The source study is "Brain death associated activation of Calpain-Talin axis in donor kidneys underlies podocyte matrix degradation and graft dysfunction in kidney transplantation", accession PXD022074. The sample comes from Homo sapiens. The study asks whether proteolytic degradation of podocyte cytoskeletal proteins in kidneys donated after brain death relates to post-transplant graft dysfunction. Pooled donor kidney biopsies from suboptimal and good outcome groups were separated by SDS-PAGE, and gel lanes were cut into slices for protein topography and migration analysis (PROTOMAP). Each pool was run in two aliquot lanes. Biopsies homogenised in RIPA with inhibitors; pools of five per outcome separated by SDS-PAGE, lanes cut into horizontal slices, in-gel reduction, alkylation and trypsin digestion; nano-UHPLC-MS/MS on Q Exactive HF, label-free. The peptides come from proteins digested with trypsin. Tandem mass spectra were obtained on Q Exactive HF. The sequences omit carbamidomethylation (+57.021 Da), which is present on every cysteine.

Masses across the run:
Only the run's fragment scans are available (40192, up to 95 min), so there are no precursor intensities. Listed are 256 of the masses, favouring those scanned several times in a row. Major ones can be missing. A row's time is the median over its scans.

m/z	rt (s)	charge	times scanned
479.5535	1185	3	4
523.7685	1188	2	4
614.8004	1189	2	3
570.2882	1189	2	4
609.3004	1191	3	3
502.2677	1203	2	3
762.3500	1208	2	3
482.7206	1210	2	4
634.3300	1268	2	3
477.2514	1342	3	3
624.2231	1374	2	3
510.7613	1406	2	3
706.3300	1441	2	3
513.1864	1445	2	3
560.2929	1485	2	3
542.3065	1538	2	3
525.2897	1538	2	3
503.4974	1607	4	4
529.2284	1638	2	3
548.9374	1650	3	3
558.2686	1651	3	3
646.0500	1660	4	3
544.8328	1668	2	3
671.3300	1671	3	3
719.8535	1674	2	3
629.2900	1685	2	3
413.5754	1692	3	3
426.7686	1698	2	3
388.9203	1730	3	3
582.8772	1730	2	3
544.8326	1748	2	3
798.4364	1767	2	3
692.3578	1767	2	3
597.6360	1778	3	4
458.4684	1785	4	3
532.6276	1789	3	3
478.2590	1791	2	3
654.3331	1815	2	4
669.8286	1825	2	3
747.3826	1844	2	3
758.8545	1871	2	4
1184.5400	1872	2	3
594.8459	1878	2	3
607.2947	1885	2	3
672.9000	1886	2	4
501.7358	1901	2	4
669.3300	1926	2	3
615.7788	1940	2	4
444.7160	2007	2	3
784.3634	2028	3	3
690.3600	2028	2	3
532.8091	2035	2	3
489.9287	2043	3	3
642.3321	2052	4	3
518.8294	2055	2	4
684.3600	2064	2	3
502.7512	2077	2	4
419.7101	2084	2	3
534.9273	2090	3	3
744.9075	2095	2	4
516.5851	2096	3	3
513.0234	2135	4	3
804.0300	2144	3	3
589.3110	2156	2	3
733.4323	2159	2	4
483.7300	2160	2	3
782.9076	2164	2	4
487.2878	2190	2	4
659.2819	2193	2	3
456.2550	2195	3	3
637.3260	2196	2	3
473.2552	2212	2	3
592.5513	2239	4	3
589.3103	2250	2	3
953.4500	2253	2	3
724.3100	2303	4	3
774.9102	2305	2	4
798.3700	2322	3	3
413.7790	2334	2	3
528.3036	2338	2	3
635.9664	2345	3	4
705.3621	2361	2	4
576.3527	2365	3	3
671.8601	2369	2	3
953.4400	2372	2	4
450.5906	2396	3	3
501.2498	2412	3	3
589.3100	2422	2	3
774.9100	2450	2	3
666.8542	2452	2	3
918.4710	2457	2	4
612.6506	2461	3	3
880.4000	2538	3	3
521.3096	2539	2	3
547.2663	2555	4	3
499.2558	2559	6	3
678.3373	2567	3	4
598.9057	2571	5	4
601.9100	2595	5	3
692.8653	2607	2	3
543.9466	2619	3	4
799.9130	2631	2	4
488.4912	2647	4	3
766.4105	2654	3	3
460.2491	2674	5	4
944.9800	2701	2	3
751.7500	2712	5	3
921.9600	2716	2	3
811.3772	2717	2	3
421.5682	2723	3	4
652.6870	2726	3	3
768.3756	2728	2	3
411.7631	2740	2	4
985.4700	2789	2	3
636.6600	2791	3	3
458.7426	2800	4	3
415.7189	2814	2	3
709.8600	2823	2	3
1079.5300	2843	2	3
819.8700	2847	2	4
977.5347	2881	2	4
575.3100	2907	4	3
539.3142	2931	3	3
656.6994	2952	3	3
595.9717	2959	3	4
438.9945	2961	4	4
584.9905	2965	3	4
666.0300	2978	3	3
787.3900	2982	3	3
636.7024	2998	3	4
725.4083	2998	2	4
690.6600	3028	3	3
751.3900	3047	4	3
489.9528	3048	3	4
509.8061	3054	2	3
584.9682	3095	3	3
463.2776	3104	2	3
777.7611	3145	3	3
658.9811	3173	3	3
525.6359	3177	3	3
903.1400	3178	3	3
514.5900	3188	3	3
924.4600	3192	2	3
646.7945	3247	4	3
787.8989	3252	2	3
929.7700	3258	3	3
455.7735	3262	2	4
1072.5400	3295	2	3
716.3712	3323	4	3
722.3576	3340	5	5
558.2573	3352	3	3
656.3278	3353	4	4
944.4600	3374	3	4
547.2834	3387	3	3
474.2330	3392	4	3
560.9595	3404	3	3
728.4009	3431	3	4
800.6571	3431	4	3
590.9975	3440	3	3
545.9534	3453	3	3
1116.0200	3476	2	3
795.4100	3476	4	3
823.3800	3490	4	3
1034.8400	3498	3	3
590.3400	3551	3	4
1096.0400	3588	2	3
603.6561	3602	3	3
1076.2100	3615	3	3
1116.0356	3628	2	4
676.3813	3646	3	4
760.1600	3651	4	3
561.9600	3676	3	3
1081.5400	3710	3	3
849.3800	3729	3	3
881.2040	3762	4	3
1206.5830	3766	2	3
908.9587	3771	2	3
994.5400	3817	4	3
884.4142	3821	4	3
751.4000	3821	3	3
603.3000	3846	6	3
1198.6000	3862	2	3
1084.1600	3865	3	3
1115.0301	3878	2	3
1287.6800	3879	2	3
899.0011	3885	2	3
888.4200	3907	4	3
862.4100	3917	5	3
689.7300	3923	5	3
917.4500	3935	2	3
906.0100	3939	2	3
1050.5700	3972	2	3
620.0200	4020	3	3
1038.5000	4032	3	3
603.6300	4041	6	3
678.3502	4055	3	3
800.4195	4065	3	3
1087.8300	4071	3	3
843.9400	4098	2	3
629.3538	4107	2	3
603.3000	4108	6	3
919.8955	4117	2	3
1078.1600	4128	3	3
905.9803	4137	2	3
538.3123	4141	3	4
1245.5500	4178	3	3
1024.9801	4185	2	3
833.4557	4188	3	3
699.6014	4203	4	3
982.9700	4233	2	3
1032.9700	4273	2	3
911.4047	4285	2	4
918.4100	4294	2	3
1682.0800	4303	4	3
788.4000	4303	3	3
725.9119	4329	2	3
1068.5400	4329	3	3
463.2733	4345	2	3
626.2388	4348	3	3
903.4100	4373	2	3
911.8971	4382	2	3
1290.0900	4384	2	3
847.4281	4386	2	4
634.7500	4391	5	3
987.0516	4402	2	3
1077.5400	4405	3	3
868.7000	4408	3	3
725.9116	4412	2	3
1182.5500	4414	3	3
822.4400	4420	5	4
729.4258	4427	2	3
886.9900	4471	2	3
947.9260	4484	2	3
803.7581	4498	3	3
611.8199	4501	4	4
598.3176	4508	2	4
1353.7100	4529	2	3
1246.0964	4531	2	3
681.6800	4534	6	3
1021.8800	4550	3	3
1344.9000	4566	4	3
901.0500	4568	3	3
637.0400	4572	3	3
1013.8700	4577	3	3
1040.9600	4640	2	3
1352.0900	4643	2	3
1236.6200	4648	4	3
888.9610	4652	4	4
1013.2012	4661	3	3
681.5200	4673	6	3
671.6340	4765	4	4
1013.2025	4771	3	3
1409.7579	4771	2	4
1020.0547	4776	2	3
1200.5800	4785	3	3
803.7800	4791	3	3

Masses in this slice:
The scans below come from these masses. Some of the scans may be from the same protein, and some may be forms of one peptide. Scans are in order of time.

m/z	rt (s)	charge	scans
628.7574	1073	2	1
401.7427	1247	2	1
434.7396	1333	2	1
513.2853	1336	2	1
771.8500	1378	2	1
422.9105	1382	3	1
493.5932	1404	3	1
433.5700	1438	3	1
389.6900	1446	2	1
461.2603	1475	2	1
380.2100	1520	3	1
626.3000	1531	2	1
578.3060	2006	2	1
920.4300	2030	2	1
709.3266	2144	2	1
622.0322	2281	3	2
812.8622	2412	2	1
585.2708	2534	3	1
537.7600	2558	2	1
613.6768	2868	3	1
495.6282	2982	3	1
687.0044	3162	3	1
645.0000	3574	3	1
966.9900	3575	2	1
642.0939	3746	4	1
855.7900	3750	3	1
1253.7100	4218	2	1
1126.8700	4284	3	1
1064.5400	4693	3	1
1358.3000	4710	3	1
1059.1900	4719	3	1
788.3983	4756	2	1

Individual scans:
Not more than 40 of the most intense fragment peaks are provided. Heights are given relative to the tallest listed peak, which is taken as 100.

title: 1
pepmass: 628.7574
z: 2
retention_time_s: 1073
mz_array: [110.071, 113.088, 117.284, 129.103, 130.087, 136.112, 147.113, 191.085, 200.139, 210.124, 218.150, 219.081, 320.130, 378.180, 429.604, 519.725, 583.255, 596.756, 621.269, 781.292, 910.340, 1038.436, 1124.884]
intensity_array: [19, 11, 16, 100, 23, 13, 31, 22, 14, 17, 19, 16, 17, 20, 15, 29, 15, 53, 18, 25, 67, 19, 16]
Annotation: {"y1 +K": 147.113, "y2 +A": 218.150, "y3 +C": 378.180, "y6 +GAD": 621.269, "y7 +C": 781.292, "y8 +E": 910.340, "y9 +K": 1038.436, "y9^2": 519.725, "b2 +M(ox)A": 219.081, "y1-H2O": 129.103, "y1-NH3": 130.087, "y2-H2O": 200.139, "a2": 191.085, "parent-CH4SO^2": 596.756}
Ranking:
  M(ox)AKECGADCAK (near certain, 99%)
Protein: N-acetylneuraminate-9-phosphate synthase (NANS, Q9NR45)

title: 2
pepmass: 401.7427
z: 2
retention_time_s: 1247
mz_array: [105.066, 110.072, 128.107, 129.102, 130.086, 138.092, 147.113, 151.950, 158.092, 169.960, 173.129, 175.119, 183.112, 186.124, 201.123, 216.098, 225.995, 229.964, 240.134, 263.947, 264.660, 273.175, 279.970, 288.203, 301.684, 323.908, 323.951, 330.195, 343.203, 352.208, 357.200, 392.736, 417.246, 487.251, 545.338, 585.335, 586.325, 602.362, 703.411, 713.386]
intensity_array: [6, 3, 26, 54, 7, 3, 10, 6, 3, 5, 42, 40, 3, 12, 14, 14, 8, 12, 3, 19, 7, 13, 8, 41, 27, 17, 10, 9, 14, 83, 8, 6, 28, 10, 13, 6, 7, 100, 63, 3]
Annotation: {"y1 +R": 175.119, "y2 +L": 288.203, "y3 +E": 417.246, "y4 +K": 545.338, "y4^2": 273.175, "y5 +G": 602.362, "y5^2": 301.684, "y6 +T": 703.411, "y6^2": 352.208, "b2 +VT": 201.123, "y1-NH3": 158.092, "y4-NH3^2": 264.660, "y5-NH3": 585.335, "y6-H2O^2": 343.203, "b2-H2O": 183.112, "b3-H2O": 240.134, "a2": 173.129, "parent-H2O^2": 392.736, "internal GK": 186.124}
Ranking:
  VTGKELR (near certain, 99%)
Protein: Haloacid dehalogenase-like hydrolase domain-containing 5 (HDHD5, Q9BXW7)

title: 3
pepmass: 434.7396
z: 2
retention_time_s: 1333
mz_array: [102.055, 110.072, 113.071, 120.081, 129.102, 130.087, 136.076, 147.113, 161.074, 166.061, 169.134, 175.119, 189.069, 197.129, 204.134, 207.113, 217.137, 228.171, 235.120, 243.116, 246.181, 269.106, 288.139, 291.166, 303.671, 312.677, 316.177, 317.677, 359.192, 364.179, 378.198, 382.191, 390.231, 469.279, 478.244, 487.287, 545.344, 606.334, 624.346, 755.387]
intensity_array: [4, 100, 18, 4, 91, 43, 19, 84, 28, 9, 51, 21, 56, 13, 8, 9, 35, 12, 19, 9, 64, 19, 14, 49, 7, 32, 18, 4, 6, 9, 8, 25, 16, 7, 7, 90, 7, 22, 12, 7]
Annotation: {"y1 +K": 147.113, "y2 +G": 204.134, "y3 +S": 291.166, "y4 +V": 390.231, "y5 +P": 487.287, "y6 +H": 624.346, "y6^2": 312.677, "y7 +M": 755.387, "y7^2": 378.198, "b3 +IMH": 382.191, "y1-H2O": 129.102, "y1-NH3": 130.087, "y5-H2O": 469.279, "y6-H2O": 606.334, "y6-H2O^2": 303.671, "b3-H2O": 364.179, "a2": 217.137, "internal PV-CO": 169.134, "internal PV": 197.129, "internal HP": 235.120, "internal MH": 269.106, "H immonium": 110.072}
Ranking:
  IMHPVSGK (near certain, 99%)
Protein: ADP-ribose pyrophosphatase, mitochondrial (NUDT9, Q9BW91)

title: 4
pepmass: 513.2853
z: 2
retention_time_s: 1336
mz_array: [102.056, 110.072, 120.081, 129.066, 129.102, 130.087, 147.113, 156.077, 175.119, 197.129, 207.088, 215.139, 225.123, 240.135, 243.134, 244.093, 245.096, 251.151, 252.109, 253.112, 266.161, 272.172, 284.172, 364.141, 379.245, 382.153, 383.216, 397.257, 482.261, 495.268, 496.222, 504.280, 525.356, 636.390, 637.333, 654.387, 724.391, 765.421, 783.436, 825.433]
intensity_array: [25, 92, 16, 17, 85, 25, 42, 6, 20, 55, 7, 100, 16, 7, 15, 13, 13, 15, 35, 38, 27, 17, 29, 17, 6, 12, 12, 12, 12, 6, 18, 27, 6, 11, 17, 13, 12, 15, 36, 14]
Annotation: {"y1 +K": 147.113, "y2 +H": 284.172, "y3 +L": 397.257, "y4 +K": 525.356, "y5 +E": 654.387, "y6 +E": 783.436, "b2 +EI": 243.134, "y1-H2O": 129.102, "y1-NH3": 130.087, "y2-H2O": 266.161, "y3-H2O": 379.245, "y6-H2O": 765.421, "y6-H2O^2": 383.216, "b2-H2O": 225.123, "b6-H2O": 724.391, "a1": 102.056, "a2": 215.139, "parent-H2O^2": 504.280, "internal LH": 251.151, "H immonium": 110.072}
Ranking:
  EIEEKLHK (near certain, 99%)
Protein: ADP-ribose pyrophosphatase, mitochondrial (NUDT9, Q9BW91)

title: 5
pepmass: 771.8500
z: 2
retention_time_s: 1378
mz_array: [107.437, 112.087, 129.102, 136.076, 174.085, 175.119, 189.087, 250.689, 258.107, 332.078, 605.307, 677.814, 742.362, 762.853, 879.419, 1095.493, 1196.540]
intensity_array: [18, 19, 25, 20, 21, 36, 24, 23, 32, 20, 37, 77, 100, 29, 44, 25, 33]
Annotation: {"y1 +R": 175.119, "y5": 605.307, "y6 +H": 742.362, "y7 +H": 879.419, "y9 +DT": 1095.493, "y10 +T": 1196.540, "y12^2 +SA": 677.814, "b2 +ST": 189.087, "b3-H2O": 258.107, "parent-H2O^2": 762.853, "R-NH3 immonium": 112.087}
Ranking:
  STSATDTHHVEMAR (near certain, 99%)
Protein: Branched-chain alpha-ketoacid dehydrogenase kinase (BCKDK, O14874)

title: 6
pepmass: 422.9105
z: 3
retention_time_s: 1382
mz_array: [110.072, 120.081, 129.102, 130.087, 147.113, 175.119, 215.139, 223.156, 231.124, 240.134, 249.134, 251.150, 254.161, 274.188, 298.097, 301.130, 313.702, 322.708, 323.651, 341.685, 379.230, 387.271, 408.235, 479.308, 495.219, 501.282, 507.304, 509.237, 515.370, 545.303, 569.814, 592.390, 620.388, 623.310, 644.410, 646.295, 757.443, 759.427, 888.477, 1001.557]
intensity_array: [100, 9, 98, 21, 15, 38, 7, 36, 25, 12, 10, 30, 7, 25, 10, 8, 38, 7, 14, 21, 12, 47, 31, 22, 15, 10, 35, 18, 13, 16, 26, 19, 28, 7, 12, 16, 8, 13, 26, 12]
Annotation: {"y1 +R": 175.119, "y2 +V": 274.188, "y3 +L": 387.271, "y4 +K": 515.370, "y5 +E": 644.410, "y5^2": 322.708, "y6 +D": 759.427, "y7 +E": 888.477, "y8 +I": 1001.557, "y8^2": 501.282, "y9^2 +H": 569.814, "b5": 623.310, "y5-H2O^2": 313.702, "b2-NH3": 249.134, "internal HI-CO": 223.156, "internal HI": 251.150, "internal HIED": 495.219, "H immonium": 110.072}
Ranking:
  KHIEDEKLVR (near certain, 99%)
Protein: Branched-chain alpha-ketoacid dehydrogenase kinase (BCKDK, O14874)
Likely also present: RPPGVLHCTTK, charge 3, m/z 422.56; its peaks: y1 147.113, b2 254.161, b4 408.235, b5 507.304, y4 509.237, b6 620.388, y5 646.295, b7 757.443

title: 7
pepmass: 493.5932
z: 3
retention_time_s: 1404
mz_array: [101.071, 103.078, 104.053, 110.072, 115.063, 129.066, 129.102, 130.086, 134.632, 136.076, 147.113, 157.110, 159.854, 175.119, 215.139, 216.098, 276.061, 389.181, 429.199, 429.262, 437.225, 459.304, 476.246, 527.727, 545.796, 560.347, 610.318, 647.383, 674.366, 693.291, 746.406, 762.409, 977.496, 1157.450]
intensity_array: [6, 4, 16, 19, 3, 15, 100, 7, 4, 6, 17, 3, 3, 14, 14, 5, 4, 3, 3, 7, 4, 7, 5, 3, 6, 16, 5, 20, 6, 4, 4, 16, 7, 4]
Annotation: {"y1 +K": 147.113, "y4 +GRV": 459.304, "y5 +T": 560.347, "y6 +S": 647.383, "y7 +D": 762.409, "y9 +SQ": 977.496, "y10^2 +L": 545.796, "y11^2 +E": 610.318, "y12^2 +K": 674.366, "b3 +MKE": 389.181, "y1-H2O": 129.102, "y1-NH3": 130.086, "y8-NH3^2": 437.225, "Q immonium": 101.071, "M immonium": 104.053}
Ranking:
  MKELSQDSTGRVK (near certain, 99%)
Protein: Spermine synthase (SMS, P52788)

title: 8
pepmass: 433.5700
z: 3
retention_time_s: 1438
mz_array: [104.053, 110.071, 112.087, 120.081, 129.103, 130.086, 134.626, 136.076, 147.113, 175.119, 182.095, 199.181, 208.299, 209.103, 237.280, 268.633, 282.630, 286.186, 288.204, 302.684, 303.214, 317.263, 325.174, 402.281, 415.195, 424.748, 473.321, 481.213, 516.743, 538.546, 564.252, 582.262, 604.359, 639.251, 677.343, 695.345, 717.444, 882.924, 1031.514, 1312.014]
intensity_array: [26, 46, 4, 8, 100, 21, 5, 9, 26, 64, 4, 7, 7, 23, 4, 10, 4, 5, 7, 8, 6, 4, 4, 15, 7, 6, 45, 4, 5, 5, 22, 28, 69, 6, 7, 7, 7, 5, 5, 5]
Annotation: {"y1 +R": 175.119, "y2 +K": 303.214, "y3 +V": 402.281, "y4 +A": 473.321, "y5 +M": 604.359, "y5^2": 302.684, "y6 +I": 717.444, "b2 +HA": 209.103, "b5 +QSG": 481.213, "b6 +T": 582.262, "b7 +I": 695.345, "y2-NH3": 286.186, "b6-H2O": 564.252, "b6-H2O^2": 282.630, "b7-H2O": 677.343, "M immonium": 104.053, "H immonium": 110.071, "R-NH3 immonium": 112.087}
Ranking:
  HAQSGTIMAVKR (near certain, 99%)
Protein: Dual specificity mitogen-activated protein kinase kinase 3 (MAP2K3, P46734)

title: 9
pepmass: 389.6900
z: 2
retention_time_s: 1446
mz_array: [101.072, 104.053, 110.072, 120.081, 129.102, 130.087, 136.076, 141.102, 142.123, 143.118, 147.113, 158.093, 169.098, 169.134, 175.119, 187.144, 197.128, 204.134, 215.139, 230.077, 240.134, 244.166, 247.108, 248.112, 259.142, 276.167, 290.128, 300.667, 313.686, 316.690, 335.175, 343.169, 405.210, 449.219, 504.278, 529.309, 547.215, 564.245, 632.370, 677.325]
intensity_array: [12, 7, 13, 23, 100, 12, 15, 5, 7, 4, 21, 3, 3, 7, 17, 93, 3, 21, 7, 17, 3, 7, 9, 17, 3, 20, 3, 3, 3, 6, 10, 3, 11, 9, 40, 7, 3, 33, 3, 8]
Annotation: {"y1 +K": 147.113, "y2 +G": 204.134, "y3 +M": 335.175, "y4 +N": 449.219, "y5 +D": 564.245, "y6 +I": 677.325, "b2 +TI": 215.139, "y1-H2O": 129.102, "y1-NH3": 130.087, "y5-NH3": 547.215, "b2-H2O": 197.128, "a2": 187.144, "M immonium": 104.053}
Ranking:
  TIDNMGK (very likely, 90%)
Protein: Amine oxidase [flavin-containing] A (MAOA, P21397)

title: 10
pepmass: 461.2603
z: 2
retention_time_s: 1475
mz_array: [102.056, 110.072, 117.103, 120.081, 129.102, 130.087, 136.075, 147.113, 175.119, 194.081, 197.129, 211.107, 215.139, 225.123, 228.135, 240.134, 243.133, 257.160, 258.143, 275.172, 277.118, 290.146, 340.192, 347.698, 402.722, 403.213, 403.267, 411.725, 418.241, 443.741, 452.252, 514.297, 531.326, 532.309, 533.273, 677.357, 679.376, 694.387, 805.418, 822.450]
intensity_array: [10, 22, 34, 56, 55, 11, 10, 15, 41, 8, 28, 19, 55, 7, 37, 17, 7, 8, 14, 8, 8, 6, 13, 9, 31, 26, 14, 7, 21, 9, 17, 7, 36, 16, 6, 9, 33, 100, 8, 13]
Annotation: {"y1 +R": 175.119, "y2 +D": 290.146, "y3 +K": 418.241, "y4 +L": 531.326, "y5 +Y": 694.387, "y5^2": 347.698, "y6 +Q": 822.450, "y6^2": 411.725, "b2 +VQ": 228.135, "y4-NH3": 514.297, "y4-H2O^2": 257.160, "y5-NH3": 677.357, "y6-NH3": 805.418, "y6-H2O^2": 402.722, "y6-NH3^2": 403.213, "b2-NH3": 211.107, "parent-H2O^2": 452.252, "Y immonium": 136.075}
Ranking:
  VQYLKDR (near certain, 99%)
Protein: Chitinase-3-like protein 1 (CHI3L1, P36222)

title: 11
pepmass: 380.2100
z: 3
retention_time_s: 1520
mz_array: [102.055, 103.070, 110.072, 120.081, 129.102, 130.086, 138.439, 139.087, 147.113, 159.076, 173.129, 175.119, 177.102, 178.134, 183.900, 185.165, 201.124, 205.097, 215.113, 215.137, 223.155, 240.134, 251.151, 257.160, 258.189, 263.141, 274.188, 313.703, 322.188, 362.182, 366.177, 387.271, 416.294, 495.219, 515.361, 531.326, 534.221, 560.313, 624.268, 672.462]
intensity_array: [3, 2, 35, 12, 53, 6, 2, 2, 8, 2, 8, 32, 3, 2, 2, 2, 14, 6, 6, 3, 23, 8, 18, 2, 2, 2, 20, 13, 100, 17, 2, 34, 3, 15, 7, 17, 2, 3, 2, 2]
Compared with scan 6, this peptide measures about 128.10 Da lighter. Shared peaks include that scan's y1, y2, y3 and y4. Shifted by that mass: scan 6's b5 to 495.219 (b4 here).
Annotation: {"y1 +R": 175.119, "y2 +V": 274.188, "y3 +L": 387.271, "y4 +K": 515.361, "y4^2": 258.189, "b2 +HI": 251.151, "b4 +ED": 495.219, "b5 +E": 624.268, "y2-NH3": 257.160, "y5-H2O^2": 313.703, "b3-H2O": 362.182, "a2": 223.155, "E immonium": 102.055, "H immonium": 110.072}
Ranking:
  HIEDEKLVR (very likely, 90%)
Protein: Branched-chain alpha-ketoacid dehydrogenase kinase (BCKDK, O14874)

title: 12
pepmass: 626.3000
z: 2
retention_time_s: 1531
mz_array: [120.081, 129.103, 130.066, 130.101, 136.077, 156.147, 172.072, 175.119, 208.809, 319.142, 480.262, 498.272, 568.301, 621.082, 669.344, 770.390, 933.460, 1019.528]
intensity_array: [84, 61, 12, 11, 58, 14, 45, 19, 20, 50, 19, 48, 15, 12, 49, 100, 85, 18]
Annotation: {"y1 +R": 175.119, "y5": 568.301, "y6 +T": 669.344, "y7 +T": 770.390, "y8 +Y": 933.460, "b2 +NG": 172.072, "b3 +F": 319.142, "F immonium": 120.081, "Y immonium": 136.077}
Ranking:
  NGFYTTNAHAR (near certain, 99%)
Protein: N-acetylgalactosamine-6-sulfatase (GALNS, P34059)

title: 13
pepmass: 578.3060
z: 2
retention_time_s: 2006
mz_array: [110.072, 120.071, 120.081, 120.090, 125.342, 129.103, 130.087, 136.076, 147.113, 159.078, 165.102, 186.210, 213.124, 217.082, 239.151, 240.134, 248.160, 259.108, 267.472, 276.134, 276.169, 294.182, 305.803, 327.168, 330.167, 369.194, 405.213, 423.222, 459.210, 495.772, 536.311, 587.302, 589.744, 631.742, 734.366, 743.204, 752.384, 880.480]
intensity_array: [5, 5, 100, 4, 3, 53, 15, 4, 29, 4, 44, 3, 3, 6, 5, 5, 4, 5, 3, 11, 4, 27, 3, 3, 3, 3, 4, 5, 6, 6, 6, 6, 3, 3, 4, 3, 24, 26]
Annotation: {"y1 +K": 147.113, "y2 +F": 294.182, "y3 +E": 423.222, "y4 +L": 536.311, "y6 +SE": 752.384, "y7 +K": 880.480, "b2 +FQ": 276.134, "y1-H2O": 129.103, "y1-NH3": 130.087, "y2-H2O": 276.169, "y3-H2O": 405.213, "y6-H2O": 734.366, "y8-H2O^2": 495.772, "b2-NH3": 259.108, "internal SE": 217.082, "internal SEL": 330.167, "internal SELE": 459.210, "F immonium": 120.081}
Ranking:
  FQKSELEFK (near certain, 99%)
Protein: N-acetylneuraminate-9-phosphate synthase (NANS, Q9NR45)

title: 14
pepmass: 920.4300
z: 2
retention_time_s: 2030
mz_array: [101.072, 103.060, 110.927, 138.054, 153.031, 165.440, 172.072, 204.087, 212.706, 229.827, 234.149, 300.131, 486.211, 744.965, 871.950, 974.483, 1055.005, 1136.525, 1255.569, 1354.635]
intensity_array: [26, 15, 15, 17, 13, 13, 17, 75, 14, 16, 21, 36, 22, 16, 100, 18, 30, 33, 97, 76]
Annotation: {"y2 +SK": 234.149, "y11": 1255.569, "y12 +V": 1354.635, "b2 +GN": 172.072, "b3 +Q": 300.131, "b4 +W": 486.211, "Q immonium": 101.072}
Ranking:
  GNQWVGYDDQESVKSK (very likely, 90%)
Protein: Chitinase-3-like protein 1 (CHI3L1, P36222)

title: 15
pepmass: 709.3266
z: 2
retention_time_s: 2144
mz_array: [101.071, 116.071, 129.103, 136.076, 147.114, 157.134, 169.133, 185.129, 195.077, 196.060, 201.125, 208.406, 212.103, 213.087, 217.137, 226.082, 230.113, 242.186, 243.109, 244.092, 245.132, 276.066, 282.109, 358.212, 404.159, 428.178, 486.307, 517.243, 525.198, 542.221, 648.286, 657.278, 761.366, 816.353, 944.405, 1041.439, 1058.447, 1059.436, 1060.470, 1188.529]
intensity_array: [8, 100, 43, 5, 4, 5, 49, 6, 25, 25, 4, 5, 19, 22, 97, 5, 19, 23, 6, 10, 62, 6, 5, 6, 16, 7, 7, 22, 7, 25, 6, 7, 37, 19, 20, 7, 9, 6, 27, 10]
Annotation: {"y1 +P": 116.071, "y2 +N": 230.113, "y6": 657.278, "b2 +IM": 245.132, "b3 +L": 358.212, "b4 +K": 486.307, "b6 +CD": 761.366, "b9 +PSD": 1060.470, "b10 +Q": 1188.529, "y2-H2O": 212.103, "y2-NH3": 213.087, "y5-H2O": 542.221, "a2": 217.137, "internal LK": 242.186, "internal QN": 243.109, "internal DQ": 244.092, "internal KCD": 404.159, "internal LKCD": 517.243, "Q immonium": 101.071}
Ranking:
  IMLKCDPSDQNP (near certain, 99%)
Protein: Sorbitol dehydrogenase (SORD, Q00796)

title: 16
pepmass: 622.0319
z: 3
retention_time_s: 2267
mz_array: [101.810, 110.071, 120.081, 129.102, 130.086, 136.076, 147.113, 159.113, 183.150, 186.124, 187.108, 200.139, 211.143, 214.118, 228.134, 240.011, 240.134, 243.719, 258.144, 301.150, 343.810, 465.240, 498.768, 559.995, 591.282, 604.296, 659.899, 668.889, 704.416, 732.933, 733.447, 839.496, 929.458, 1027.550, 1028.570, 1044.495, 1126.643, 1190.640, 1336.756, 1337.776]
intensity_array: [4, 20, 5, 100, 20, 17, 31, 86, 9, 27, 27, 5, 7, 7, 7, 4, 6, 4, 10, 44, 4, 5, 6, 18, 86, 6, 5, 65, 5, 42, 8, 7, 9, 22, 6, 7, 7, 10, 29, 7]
Annotation: {"y1 +K": 147.113, "y8": 1027.550, "y9 +V": 1126.643, "y11 +PL": 1336.756, "y11^2": 668.889, "y12^2 +K": 732.933, "y14^2 +NV": 839.496, "y14^3": 559.995, "b2 +SV": 187.108, "b3 +N": 301.150, "y1-H2O": 129.102, "y1-NH3": 130.086, "y2-H2O": 258.144, "a2": 159.113, "internal PL-CO": 183.150, "internal VN-CO": 186.124, "internal PL": 211.143, "internal VN": 214.118, "internal PLVTHR": 704.416, "H immonium": 110.071, "F immonium": 120.081}
Ranking:
  SVNVKPLVTHRFPLEK (very likely, 90%)
Protein: Sorbitol dehydrogenase (SORD, Q00796)

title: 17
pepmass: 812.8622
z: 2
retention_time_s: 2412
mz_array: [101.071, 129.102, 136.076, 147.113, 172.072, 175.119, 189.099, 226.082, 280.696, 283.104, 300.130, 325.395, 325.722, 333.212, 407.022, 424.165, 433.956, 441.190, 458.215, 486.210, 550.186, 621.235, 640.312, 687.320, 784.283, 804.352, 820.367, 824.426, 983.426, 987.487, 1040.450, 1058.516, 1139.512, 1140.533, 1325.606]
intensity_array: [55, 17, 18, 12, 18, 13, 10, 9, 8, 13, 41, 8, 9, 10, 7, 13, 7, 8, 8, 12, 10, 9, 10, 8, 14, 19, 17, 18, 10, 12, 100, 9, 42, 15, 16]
Compared with scan 14, the neutral mass is about 215.14 Da lighter. Recurring here: scan 14's b2, b3 and b4. Moved by the same mass: that scan's y11 to 1040.450 (y9 here), y12 to 1139.512 (y10 here).
Annotation: {"y1 +K": 147.113, "y3 +SV": 333.212, "y7": 820.367, "y8 +Y": 983.426, "y9 +G": 1040.450, "y10 +V": 1139.512, "y11 +W": 1325.606, "b2 +GN": 172.072, "b3 +Q": 300.130, "b4 +W": 486.210, "y1-H2O": 129.102, "y6-H2O": 687.320, "b3-NH3": 283.104, "a4": 458.215, "parent-NH3^2": 804.352, "Q immonium": 101.071, "Y immonium": 136.076}
Ranking:
  GNQWVGYDDQESVK (near certain, 99%)
Protein: Chitinase-3-like protein 1 (CHI3L1, P36222)

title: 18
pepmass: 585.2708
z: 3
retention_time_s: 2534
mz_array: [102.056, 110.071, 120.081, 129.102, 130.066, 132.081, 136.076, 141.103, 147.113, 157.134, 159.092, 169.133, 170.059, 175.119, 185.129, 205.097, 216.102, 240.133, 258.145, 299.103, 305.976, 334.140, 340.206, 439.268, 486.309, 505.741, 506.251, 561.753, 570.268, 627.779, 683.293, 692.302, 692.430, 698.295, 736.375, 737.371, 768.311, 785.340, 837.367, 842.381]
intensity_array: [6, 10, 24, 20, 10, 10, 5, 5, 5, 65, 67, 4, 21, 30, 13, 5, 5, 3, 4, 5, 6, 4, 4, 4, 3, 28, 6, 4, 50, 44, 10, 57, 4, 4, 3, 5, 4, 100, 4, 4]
Annotation: {"y1 +R": 175.119, "y5": 698.295, "y8^2 +GVR": 505.741, "y9^2 +E": 570.268, "y10^2 +D": 627.779, "y11^2 +E": 692.302, "y12^2 +W": 785.340, "b2 +AL": 185.129, "y6-NH3": 837.367, "y9-NH3^2": 561.753, "y11-H2O^2": 683.293, "a2": 157.134, "E immonium": 102.056, "Y immonium": 136.076, "W immonium": 159.092}
Ranking:
  ALWEDEGVRACYER (near certain, 99%)
Protein: Guanine nucleotide-binding protein G(s) subunit alpha isoforms short (GNAS, P63092)

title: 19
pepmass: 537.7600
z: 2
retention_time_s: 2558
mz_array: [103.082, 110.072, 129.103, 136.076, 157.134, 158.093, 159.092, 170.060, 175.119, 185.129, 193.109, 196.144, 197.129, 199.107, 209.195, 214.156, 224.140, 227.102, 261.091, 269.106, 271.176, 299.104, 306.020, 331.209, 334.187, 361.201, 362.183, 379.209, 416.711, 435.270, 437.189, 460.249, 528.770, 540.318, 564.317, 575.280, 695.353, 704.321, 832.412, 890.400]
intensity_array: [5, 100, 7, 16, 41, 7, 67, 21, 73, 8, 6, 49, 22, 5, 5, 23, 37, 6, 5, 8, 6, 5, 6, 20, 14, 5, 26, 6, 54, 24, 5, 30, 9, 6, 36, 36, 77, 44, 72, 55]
Annotation: {"y1 +R": 175.119, "y3 +GV": 331.209, "y4 +E": 460.249, "y5 +D": 575.280, "y6 +E": 704.321, "y7 +W": 890.400, "b2 +AL": 185.129, "y1-NH3": 158.093, "y7-NH3^2": 437.189, "a2": 157.134, "W immonium": 159.092}
Ranking:
  ALWEDEGVR (very likely, 90%)
Protein: Guanine nucleotide-binding protein G(s) subunit alpha isoforms short (GNAS, P63092)
Likely also present: QLHMEFLR, charge 2, m/z 537.28; its peaks: b3 379.209, y3 435.270, y4 564.317, y5 695.353, y6 832.412

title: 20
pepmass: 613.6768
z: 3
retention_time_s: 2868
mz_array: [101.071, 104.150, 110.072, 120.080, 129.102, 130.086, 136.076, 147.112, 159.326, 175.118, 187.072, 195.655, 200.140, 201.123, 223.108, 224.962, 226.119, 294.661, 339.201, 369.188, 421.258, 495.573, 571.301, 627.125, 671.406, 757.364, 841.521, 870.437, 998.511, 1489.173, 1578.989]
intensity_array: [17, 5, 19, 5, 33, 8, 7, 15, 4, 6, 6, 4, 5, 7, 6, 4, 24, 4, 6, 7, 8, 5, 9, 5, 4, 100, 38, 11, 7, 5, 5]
Annotation: {"y1 +K": 147.112, "y7": 841.521, "y7^2": 421.258, "b4": 571.301, "b6 +AD": 757.364, "b7 +L": 870.437, "b8 +Q": 998.511, "y1-H2O": 129.102, "y1-NH3": 130.086, "internal AD": 187.072, "internal QP": 226.119, "internal LQP": 339.201, "Q immonium": 101.071}
Ranking:
  RWEVADLQPQLKIDK (very likely, 90%)
Protein: Cytochrome b-c1 complex subunit 2, mitochondrial (UQCRC2, P22695)

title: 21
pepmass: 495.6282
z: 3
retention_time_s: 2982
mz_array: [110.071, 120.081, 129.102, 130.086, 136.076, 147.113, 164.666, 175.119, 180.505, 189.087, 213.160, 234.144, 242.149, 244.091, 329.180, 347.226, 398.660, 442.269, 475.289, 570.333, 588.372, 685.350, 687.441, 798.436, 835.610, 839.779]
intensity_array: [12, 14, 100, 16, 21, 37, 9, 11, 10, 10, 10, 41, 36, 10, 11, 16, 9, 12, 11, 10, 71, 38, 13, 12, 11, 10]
Annotation: {"y1 +K": 147.113, "y2 +S": 234.144, "y3 +I": 347.226, "y4 +Q": 475.289, "y5 +L": 588.372, "y6 +V": 687.441, "b3 +AKE": 329.180, "b4 +I": 442.269, "b6 +GA": 570.333, "b7 +D": 685.350, "b8 +L": 798.436, "y1-H2O": 129.102, "y1-NH3": 130.086, "internal LV": 213.160, "internal LQ": 242.149, "internal GAD": 244.091}
Ranking:
  AKEIGADLVLQISK (near certain, 99%)
Protein: Sorbitol dehydrogenase (SORD, Q00796)

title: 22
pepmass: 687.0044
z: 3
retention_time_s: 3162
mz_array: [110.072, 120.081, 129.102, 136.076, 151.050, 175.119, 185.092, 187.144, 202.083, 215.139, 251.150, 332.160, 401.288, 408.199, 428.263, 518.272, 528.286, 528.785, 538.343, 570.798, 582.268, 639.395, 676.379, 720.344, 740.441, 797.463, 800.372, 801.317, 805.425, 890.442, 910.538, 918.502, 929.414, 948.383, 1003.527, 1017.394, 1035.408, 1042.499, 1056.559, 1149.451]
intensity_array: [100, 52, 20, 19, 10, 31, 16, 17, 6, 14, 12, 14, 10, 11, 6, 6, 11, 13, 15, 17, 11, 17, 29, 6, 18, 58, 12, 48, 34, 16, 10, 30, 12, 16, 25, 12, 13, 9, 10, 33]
Annotation: {"y1 +R": 175.119, "y3 +LL": 401.288, "y4 +H": 538.343, "y5 +T": 639.395, "y6 +T": 740.441, "y7 +G": 797.463, "y8 +L": 910.538, "b7": 801.317, "b8 +F": 948.383, "b9 +S": 1035.408, "b10 +N": 1149.451, "b9-H2O": 1017.394, "internal SN": 202.083, "internal HL": 251.150, "H immonium": 110.072, "F immonium": 120.081, "Y immonium": 136.076}
Ranking:
  AGSRYEDFSNLGTTHLLR + a sodium ion in place of a proton (+21.982 Da) (site open) (very likely, 90%)
Protein: Cytochrome b-c1 complex subunit 2, mitochondrial (UQCRC2, P22695)

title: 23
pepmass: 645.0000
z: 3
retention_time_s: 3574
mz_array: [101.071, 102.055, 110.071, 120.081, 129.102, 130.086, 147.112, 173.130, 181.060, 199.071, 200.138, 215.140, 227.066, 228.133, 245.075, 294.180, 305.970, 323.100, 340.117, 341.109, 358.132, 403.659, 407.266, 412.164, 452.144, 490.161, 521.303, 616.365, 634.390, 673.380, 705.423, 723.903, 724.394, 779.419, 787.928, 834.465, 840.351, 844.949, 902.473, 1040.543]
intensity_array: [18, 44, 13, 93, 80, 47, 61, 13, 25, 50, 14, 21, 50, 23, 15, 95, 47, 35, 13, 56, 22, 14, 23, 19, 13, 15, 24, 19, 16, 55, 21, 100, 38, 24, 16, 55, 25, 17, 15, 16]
Annotation: {"y1 +K": 147.112, "y2 +F": 294.180, "y3 +L": 407.266, "y4 +N": 521.303, "y5 +L": 634.390, "y6 +A": 705.423, "y7 +E": 834.465, "y10^2 +RLQ": 616.365, "y11^2 +N": 673.380, "y12^2 +T": 723.903, "y13^2 +Q": 787.928, "y14^2 +N": 844.949, "y15^2 +D": 902.473, "b2 +ED": 245.075, "y1-H2O": 129.102, "y1-NH3": 130.086, "y13-NH3^2": 779.419, "b2-H2O": 227.066, "b3-H2O": 341.109, "b7-H2O": 840.351, "a1": 102.055, "internal LN-CO": 200.138, "internal LN": 228.133, "internal DNQ": 358.132, "Q immonium": 101.071, "F immonium": 120.081}
Ranking:
  EDNQTNRLQEALNLFK (near certain, 99%)
Protein: Guanine nucleotide-binding protein G(s) subunit alpha isoforms short (GNAS, P63092)

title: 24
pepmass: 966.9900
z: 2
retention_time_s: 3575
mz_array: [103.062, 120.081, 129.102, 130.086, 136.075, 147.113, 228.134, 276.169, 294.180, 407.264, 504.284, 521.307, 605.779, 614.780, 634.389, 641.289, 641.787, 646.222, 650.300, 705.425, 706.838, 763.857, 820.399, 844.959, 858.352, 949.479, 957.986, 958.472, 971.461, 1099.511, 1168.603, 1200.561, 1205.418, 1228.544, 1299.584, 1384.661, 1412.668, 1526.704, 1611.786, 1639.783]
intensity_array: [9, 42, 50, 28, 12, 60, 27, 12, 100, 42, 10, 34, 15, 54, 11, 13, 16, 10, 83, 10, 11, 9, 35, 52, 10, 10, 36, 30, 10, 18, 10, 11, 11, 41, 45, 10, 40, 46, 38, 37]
Same neutral mass as scan 23, at another charge and at about the same time. Shared peaks include that scan's y1, y2, y3, y4, y5, y6 and y14^2.
Annotation: {"y1 +K": 147.113, "y2 +F": 294.180, "y3 +L": 407.264, "y4 +N": 521.307, "y5 +L": 634.389, "y6 +A": 705.425, "y14^2": 844.959, "b7": 858.352, "b8 +L": 971.461, "b9 +Q": 1099.511, "b10 +E": 1228.544, "b10^2": 614.780, "b11 +A": 1299.584, "b11^2": 650.300, "b12 +L": 1412.668, "b12^2": 706.838, "b13 +N": 1526.704, "b13^2": 763.857, "b14 +L": 1639.783, "b14^2": 820.399, "y1-H2O": 129.102, "y1-NH3": 130.086, "y2-H2O": 276.169, "y4-NH3": 504.284, "b10-H2O^2": 605.779, "b11-H2O^2": 641.289, "b11-NH3^2": 641.787, "a10": 1200.561, "parent-H2O^2": 957.986, "parent-NH3^2": 958.472, "internal LN": 228.134, "F immonium": 120.081}
Ranking:
  EDNQTNRLQEALNLFK (near certain, 99%)
Protein: Guanine nucleotide-binding protein G(s) subunit alpha isoforms short (GNAS, P63092)

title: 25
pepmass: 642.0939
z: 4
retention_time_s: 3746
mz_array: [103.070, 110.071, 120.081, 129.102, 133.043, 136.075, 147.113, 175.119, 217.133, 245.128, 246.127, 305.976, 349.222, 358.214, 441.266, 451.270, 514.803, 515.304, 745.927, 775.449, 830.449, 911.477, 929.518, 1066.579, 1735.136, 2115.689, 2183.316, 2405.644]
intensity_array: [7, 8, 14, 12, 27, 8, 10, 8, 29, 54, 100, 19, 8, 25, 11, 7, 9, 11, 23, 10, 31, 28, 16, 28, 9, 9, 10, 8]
Annotation: {"y1 +R": 175.119, "y3 +YI": 451.270, "y6 +HEL": 830.449, "y7 +V": 929.518, "y8 +H": 1066.579, "y12^2": 745.927, "y15^2 +GCN": 911.477, "a1": 133.043, "a2": 246.127, "internal PF-CO": 217.133, "internal PF": 245.128, "internal LPF": 358.214, "H immonium": 110.071, "F immonium": 120.081, "Y immonium": 136.075}
Ranking:
  CLPFIIGCNPTILHVHELYIR (very likely, 90%)
Protein: Branched-chain alpha-ketoacid dehydrogenase kinase (BCKDK, O14874)

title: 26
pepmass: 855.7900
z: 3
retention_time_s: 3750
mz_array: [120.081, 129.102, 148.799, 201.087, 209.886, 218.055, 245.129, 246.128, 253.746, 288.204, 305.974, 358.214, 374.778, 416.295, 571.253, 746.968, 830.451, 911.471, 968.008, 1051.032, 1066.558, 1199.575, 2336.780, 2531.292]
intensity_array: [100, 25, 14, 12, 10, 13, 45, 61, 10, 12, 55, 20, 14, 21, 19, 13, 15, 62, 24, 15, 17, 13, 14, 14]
Same neutral mass as scan 25, in a different charge state and at about the same time. Recurring here: scan 25's y6, y8 and y15^2.
Annotation: {"y2 +IR": 288.204, "y6": 830.451, "y8 +HV": 1066.558, "y15^2": 911.471, "y16^2 +I": 968.008, "a2": 246.128, "internal PF": 245.129, "F immonium": 120.081}
Ranking:
  CLPFIIGCNPTILHVHELYIR (very likely, 90%)
Protein: Branched-chain alpha-ketoacid dehydrogenase kinase (BCKDK, O14874)

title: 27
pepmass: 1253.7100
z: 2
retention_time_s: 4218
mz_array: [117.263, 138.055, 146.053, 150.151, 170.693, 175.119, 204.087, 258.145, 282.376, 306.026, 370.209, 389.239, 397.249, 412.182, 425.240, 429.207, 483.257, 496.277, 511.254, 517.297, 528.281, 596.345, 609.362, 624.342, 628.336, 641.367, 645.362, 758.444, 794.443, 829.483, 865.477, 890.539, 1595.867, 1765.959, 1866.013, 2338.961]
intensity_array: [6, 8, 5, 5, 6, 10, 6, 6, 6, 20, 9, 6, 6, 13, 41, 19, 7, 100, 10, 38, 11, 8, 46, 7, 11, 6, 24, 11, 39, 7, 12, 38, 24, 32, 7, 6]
Annotation: {"y1 +R": 175.119, "y8": 890.539, "y15": 1595.867, "y17 +GL": 1765.959, "b5": 429.207, "b6 +V": 528.281, "b7 +L": 641.367, "b5-NH3": 412.182, "b6-NH3": 511.254, "b7-NH3": 624.342, "internal LGS": 258.145}
Ranking:
  SGGNLVLVGLGSEMTTVPLLHAAIR via the M+1 peak (very likely, 90%)
Protein: Sorbitol dehydrogenase (SORD, Q00796)

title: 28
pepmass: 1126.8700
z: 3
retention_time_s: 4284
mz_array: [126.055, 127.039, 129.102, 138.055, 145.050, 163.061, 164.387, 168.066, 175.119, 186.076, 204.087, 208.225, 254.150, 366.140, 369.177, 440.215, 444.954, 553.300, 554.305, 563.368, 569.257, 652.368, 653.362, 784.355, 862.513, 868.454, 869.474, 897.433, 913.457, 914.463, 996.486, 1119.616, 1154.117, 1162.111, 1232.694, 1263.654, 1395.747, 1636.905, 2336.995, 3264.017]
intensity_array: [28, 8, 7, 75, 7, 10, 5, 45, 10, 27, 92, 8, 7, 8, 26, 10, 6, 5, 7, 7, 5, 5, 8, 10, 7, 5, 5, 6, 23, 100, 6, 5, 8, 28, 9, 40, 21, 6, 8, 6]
Annotation: {"y1 +R": 175.119, "y4 +FIK": 563.368, "y7 +ALD": 862.513, "y9 +QE": 1119.616, "y10 +L": 1232.694, "y11 +Y": 1395.747, "y13 +QI": 1636.905, "y14^2 +T": 869.474, "b6-NH3": 569.257, "HexNAc fragment": 138.055, "HexNAc-2H2O": 168.066, "HexNAc-H2O": 186.076, "HexNAc": 204.087, "HexHexNAc": 366.140, "Y0^2": 1162.111, "Y1^2": 1263.654}
Ranking:
  TGEAN(HexNAc2Hex4)LTQIYLQEALDFIKR via the M+1 peak (very likely, 90%)
Protein: N-acetylgalactosamine-6-sulfatase (GALNS, P34059)

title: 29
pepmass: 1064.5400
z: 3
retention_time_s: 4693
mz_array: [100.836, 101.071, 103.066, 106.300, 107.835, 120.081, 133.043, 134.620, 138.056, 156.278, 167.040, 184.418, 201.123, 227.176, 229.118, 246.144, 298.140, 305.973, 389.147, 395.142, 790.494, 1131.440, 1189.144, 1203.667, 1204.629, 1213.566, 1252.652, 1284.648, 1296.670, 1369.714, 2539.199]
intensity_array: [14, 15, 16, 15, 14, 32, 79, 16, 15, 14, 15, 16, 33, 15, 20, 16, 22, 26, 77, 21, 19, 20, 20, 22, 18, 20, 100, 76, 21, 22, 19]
Annotation: {"y6": 790.494, "y10": 1203.667, "y23^2": 1284.648, "b2 +DL": 229.118, "b3 +C": 389.147, "y23-CH4SO^2": 1252.652, "a2": 201.123, "Q immonium": 101.071, "F immonium": 120.081, "C(cam) immonium": 133.043}
Ranking:
  DLCFSPGLM(ox)EASHVVNDVNEAVQLVFRK via the M+1 peak (toss-up, 45%)
  DLCFSP(ox)GLMEASHVVNDVNEAVQLVFRK via the M+1 peak (long shot, 15%)
Protein: Haloacid dehalogenase-like hydrolase domain-containing 5 (HDHD5, Q9BXW7), if the peptide is right

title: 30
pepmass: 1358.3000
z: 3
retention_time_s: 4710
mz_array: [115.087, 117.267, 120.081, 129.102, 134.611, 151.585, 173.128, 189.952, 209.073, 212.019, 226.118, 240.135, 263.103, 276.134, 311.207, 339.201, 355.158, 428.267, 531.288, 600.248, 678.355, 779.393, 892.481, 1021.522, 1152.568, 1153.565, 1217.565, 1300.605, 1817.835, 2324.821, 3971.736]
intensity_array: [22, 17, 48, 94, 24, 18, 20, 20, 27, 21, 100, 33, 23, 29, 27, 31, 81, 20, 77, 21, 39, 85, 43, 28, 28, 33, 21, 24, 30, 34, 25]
Annotation: {"y5": 531.288, "y6 +F": 678.355, "y7 +T": 779.393, "y8 +L": 892.481, "y9 +E": 1021.522, "y10 +M": 1152.568, "y15": 1817.835, "b11": 1217.565, "y1-H2O": 129.102, "b4-H2O": 428.267, "internal QPQ(deam)": 355.158, "F immonium": 120.081, "y10 isotope": 1153.565}
Ranking:
  KIFGEFSSSSFGDFQTVFDQPQ(deam)EYFMELTFNQAAK via the M+1 peak (long shot, 30%)
  KIFGEFSSSSFGDFQTVFDQPQEYFMELTFNQAAK via the M+2 peak (long shot, 25%)
Protein: DnaJ homolog subfamily A member 3, mitochondrial (DNAJA3, Q96EY1), if the peptide is right

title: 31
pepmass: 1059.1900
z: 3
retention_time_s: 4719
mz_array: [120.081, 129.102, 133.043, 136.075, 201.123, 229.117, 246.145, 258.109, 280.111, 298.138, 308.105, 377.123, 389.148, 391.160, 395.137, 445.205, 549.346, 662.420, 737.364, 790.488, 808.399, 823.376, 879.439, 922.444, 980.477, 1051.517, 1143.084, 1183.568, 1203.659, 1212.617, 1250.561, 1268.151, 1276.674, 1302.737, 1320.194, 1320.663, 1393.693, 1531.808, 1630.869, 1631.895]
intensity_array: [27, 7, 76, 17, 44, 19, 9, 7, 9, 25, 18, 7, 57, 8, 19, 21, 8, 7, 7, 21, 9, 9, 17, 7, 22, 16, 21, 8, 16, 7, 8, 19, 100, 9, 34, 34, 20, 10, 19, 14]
Annotation: {"y4": 549.346, "y5 +L": 662.420, "y6 +Q": 790.488, "y10": 1203.659, "y11 +V": 1302.737, "y13 +ND": 1531.808, "y14 +V": 1630.869, "y20^2": 1143.084, "y23^2 +PGL": 1276.674, "y24^2 +S": 1320.194, "y25^2 +F": 1393.693, "b2 +DL": 229.117, "b3 +C": 389.148, "y1-H2O": 129.102, "y23-NH3^2": 1268.151, "a2": 201.123, "internal CF-CO": 280.111, "internal CF": 308.105, "internal CFS-H2O": 377.123, "internal CFS": 395.137, "internal LMEA": 445.205, "F immonium": 120.081, "C(cam) immonium": 133.043}
Ranking:
  DLCFSPGLMEASHVVNDVNEAVQLVFRK via the M+1 peak (very likely, 90%)
Protein: Haloacid dehalogenase-like hydrolase domain-containing 5 (HDHD5, Q9BXW7)

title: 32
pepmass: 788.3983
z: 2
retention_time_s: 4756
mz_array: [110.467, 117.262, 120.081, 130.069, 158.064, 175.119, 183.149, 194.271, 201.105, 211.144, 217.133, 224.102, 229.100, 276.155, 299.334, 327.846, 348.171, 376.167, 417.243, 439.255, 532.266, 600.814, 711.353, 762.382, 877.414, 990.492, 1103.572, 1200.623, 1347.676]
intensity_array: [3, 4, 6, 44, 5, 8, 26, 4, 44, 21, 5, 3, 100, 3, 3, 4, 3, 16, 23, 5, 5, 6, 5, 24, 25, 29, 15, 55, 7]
Annotation: {"y1 +R": 175.119, "y3 +LE": 417.243, "y4 +D": 532.266, "y6 +MV": 762.382, "y7 +D": 877.414, "y8 +L": 990.492, "y9 +L": 1103.572, "y10 +P": 1200.623, "y10^2": 600.814, "y11 +F": 1347.676, "b1 +(+26)-M": 158.064, "b2 +A": 229.100, "b3 +F": 376.167, "a1": 130.069, "a2": 201.105, "a3": 348.171, "internal PL-CO": 183.149, "internal PL": 211.144, "internal PLLD": 439.255, "F immonium": 120.081}
Ranking:
  (+26)-MAFPLLDMVDLER (very likely, 85%)
Protein: Haloacid dehalogenase-like hydrolase domain-containing 5 (HDHD5, Q9BXW7)

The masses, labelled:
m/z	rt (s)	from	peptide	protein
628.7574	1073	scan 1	M(ox)AKECGADCAK	NANS
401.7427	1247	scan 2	VTGKELR	HDHD5
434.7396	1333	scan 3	IMHPVSGK	NUDT9
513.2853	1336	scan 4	EIEEKLHK	NUDT9
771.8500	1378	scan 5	STSATDTHHVEMAR	BCKDK
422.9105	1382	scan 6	KHIEDEKLVR	BCKDK
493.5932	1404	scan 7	MKELSQDSTGRVK	SMS
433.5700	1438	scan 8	HAQSGTIMAVKR	MAP2K3
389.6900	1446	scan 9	TIDNMGK	MAOA
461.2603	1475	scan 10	VQYLKDR	CHI3L1
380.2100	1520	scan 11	HIEDEKLVR	BCKDK
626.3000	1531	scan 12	NGFYTTNAHAR	GALNS
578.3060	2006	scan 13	FQKSELEFK	NANS
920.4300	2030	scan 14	GNQWVGYDDQESVKSK	CHI3L1
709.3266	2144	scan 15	IMLKCDPSDQNP	SORD
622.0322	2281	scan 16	SVNVKPLVTHRFPLEK	SORD
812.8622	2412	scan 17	GNQWVGYDDQESVK	CHI3L1
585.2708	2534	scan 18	ALWEDEGVRACYER	GNAS
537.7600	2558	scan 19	ALWEDEGVR	GNAS
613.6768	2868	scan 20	RWEVADLQPQLKIDK	UQCRC2
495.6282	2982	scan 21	AKEIGADLVLQISK	SORD
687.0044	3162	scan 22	AGSRYEDFSNLGTTHLLR, carrying a sodium ion in place of a proton (+21.982 Da) at an undetermined site	UQCRC2
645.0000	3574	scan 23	EDNQTNRLQEALNLFK	GNAS
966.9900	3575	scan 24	EDNQTNRLQEALNLFK	GNAS
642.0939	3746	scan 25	CLPFIIGCNPTILHVHELYIR	BCKDK
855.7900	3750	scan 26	CLPFIIGCNPTILHVHELYIR	BCKDK
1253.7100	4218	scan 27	SGGNLVLVGLGSEMTTVPLLHAAIR via the M+1 peak	SORD
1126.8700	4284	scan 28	TGEAN(HexNAc2Hex4)LTQIYLQEALDFIKR via the M+1 peak	GALNS
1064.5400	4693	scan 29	DLCFSPGLM(ox)EASHVVNDVNEAVQLVFRK via the M+1 peak (only a guess)	HDHD5, if the peptide is right
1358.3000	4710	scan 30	KIFGEFSSSSFGDFQTVFDQPQ(deam)EYFMELTFNQAAK via the M+1 peak (only a guess)	DNAJA3, if the peptide is right
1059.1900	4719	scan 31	DLCFSPGLMEASHVVNDVNEAVQLVFRK via the M+1 peak	HDHD5
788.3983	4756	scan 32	(+26)-MAFPLLDMVDLER	HDHD5

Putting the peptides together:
- Scans 1 and 13: 2 peptides of N-acetylneuraminate-9-phosphate synthase (NANS, Q9NR45). These scans cover residues 42-61 of its 359 residues.
- Scans 2, 31 and 32: 3 peptides of Haloacid dehalogenase-like hydrolase domain-containing 5 (HDHD5, Q9BXW7). These scans cover residues 162-174, 266-272 and 390-417 of its 423 residues. Scan 29 may belong here too.
- Scans 3 and 4: 2 peptides of ADP-ribose pyrophosphatase, mitochondrial (NUDT9, Q9BW91). These scans cover residues 187-194 and 248-255 of its 350 residues.
- Scans 5, 6, 11, 25 and 26: 4 peptides of Branched-chain alpha-ketoacid dehydrogenase kinase (BCKDK, O14874). These scans cover residues 31-44, 111-131 and 178-187 of its 412 residues.
- Scans 10, 14 and 17: 3 peptides of Chitinase-3-like protein 1 (CHI3L1, P36222). These scans cover residues 322-344 of its 383 residues.
- Scans 12 and 28: 2 peptides of N-acetylgalactosamine-6-sulfatase (GALNS, P34059). These scans cover residues 95-105 and 200-219 of its 522 residues.
- Scans 15, 16, 21 and 27: 4 peptides of Sorbitol dehydrogenase (SORD, Q00796). These scans cover residues 213-226, 266-290, 315-330 and 346-357 of its 357 residues.
- Scans 18, 19, 23 and 24: 3 peptides of Guanine nucleotide-binding protein G(s) subunit alpha isoforms short (GNAS, P63092). These scans cover residues 152-165 and 259-274 of its 394 residues.
- Scans 20 and 22: 2 peptides of Cytochrome b-c1 complex subunit 2, mitochondrial (UQCRC2, P22695). These scans cover residues 67-84 and 148-162 of its 453 residues.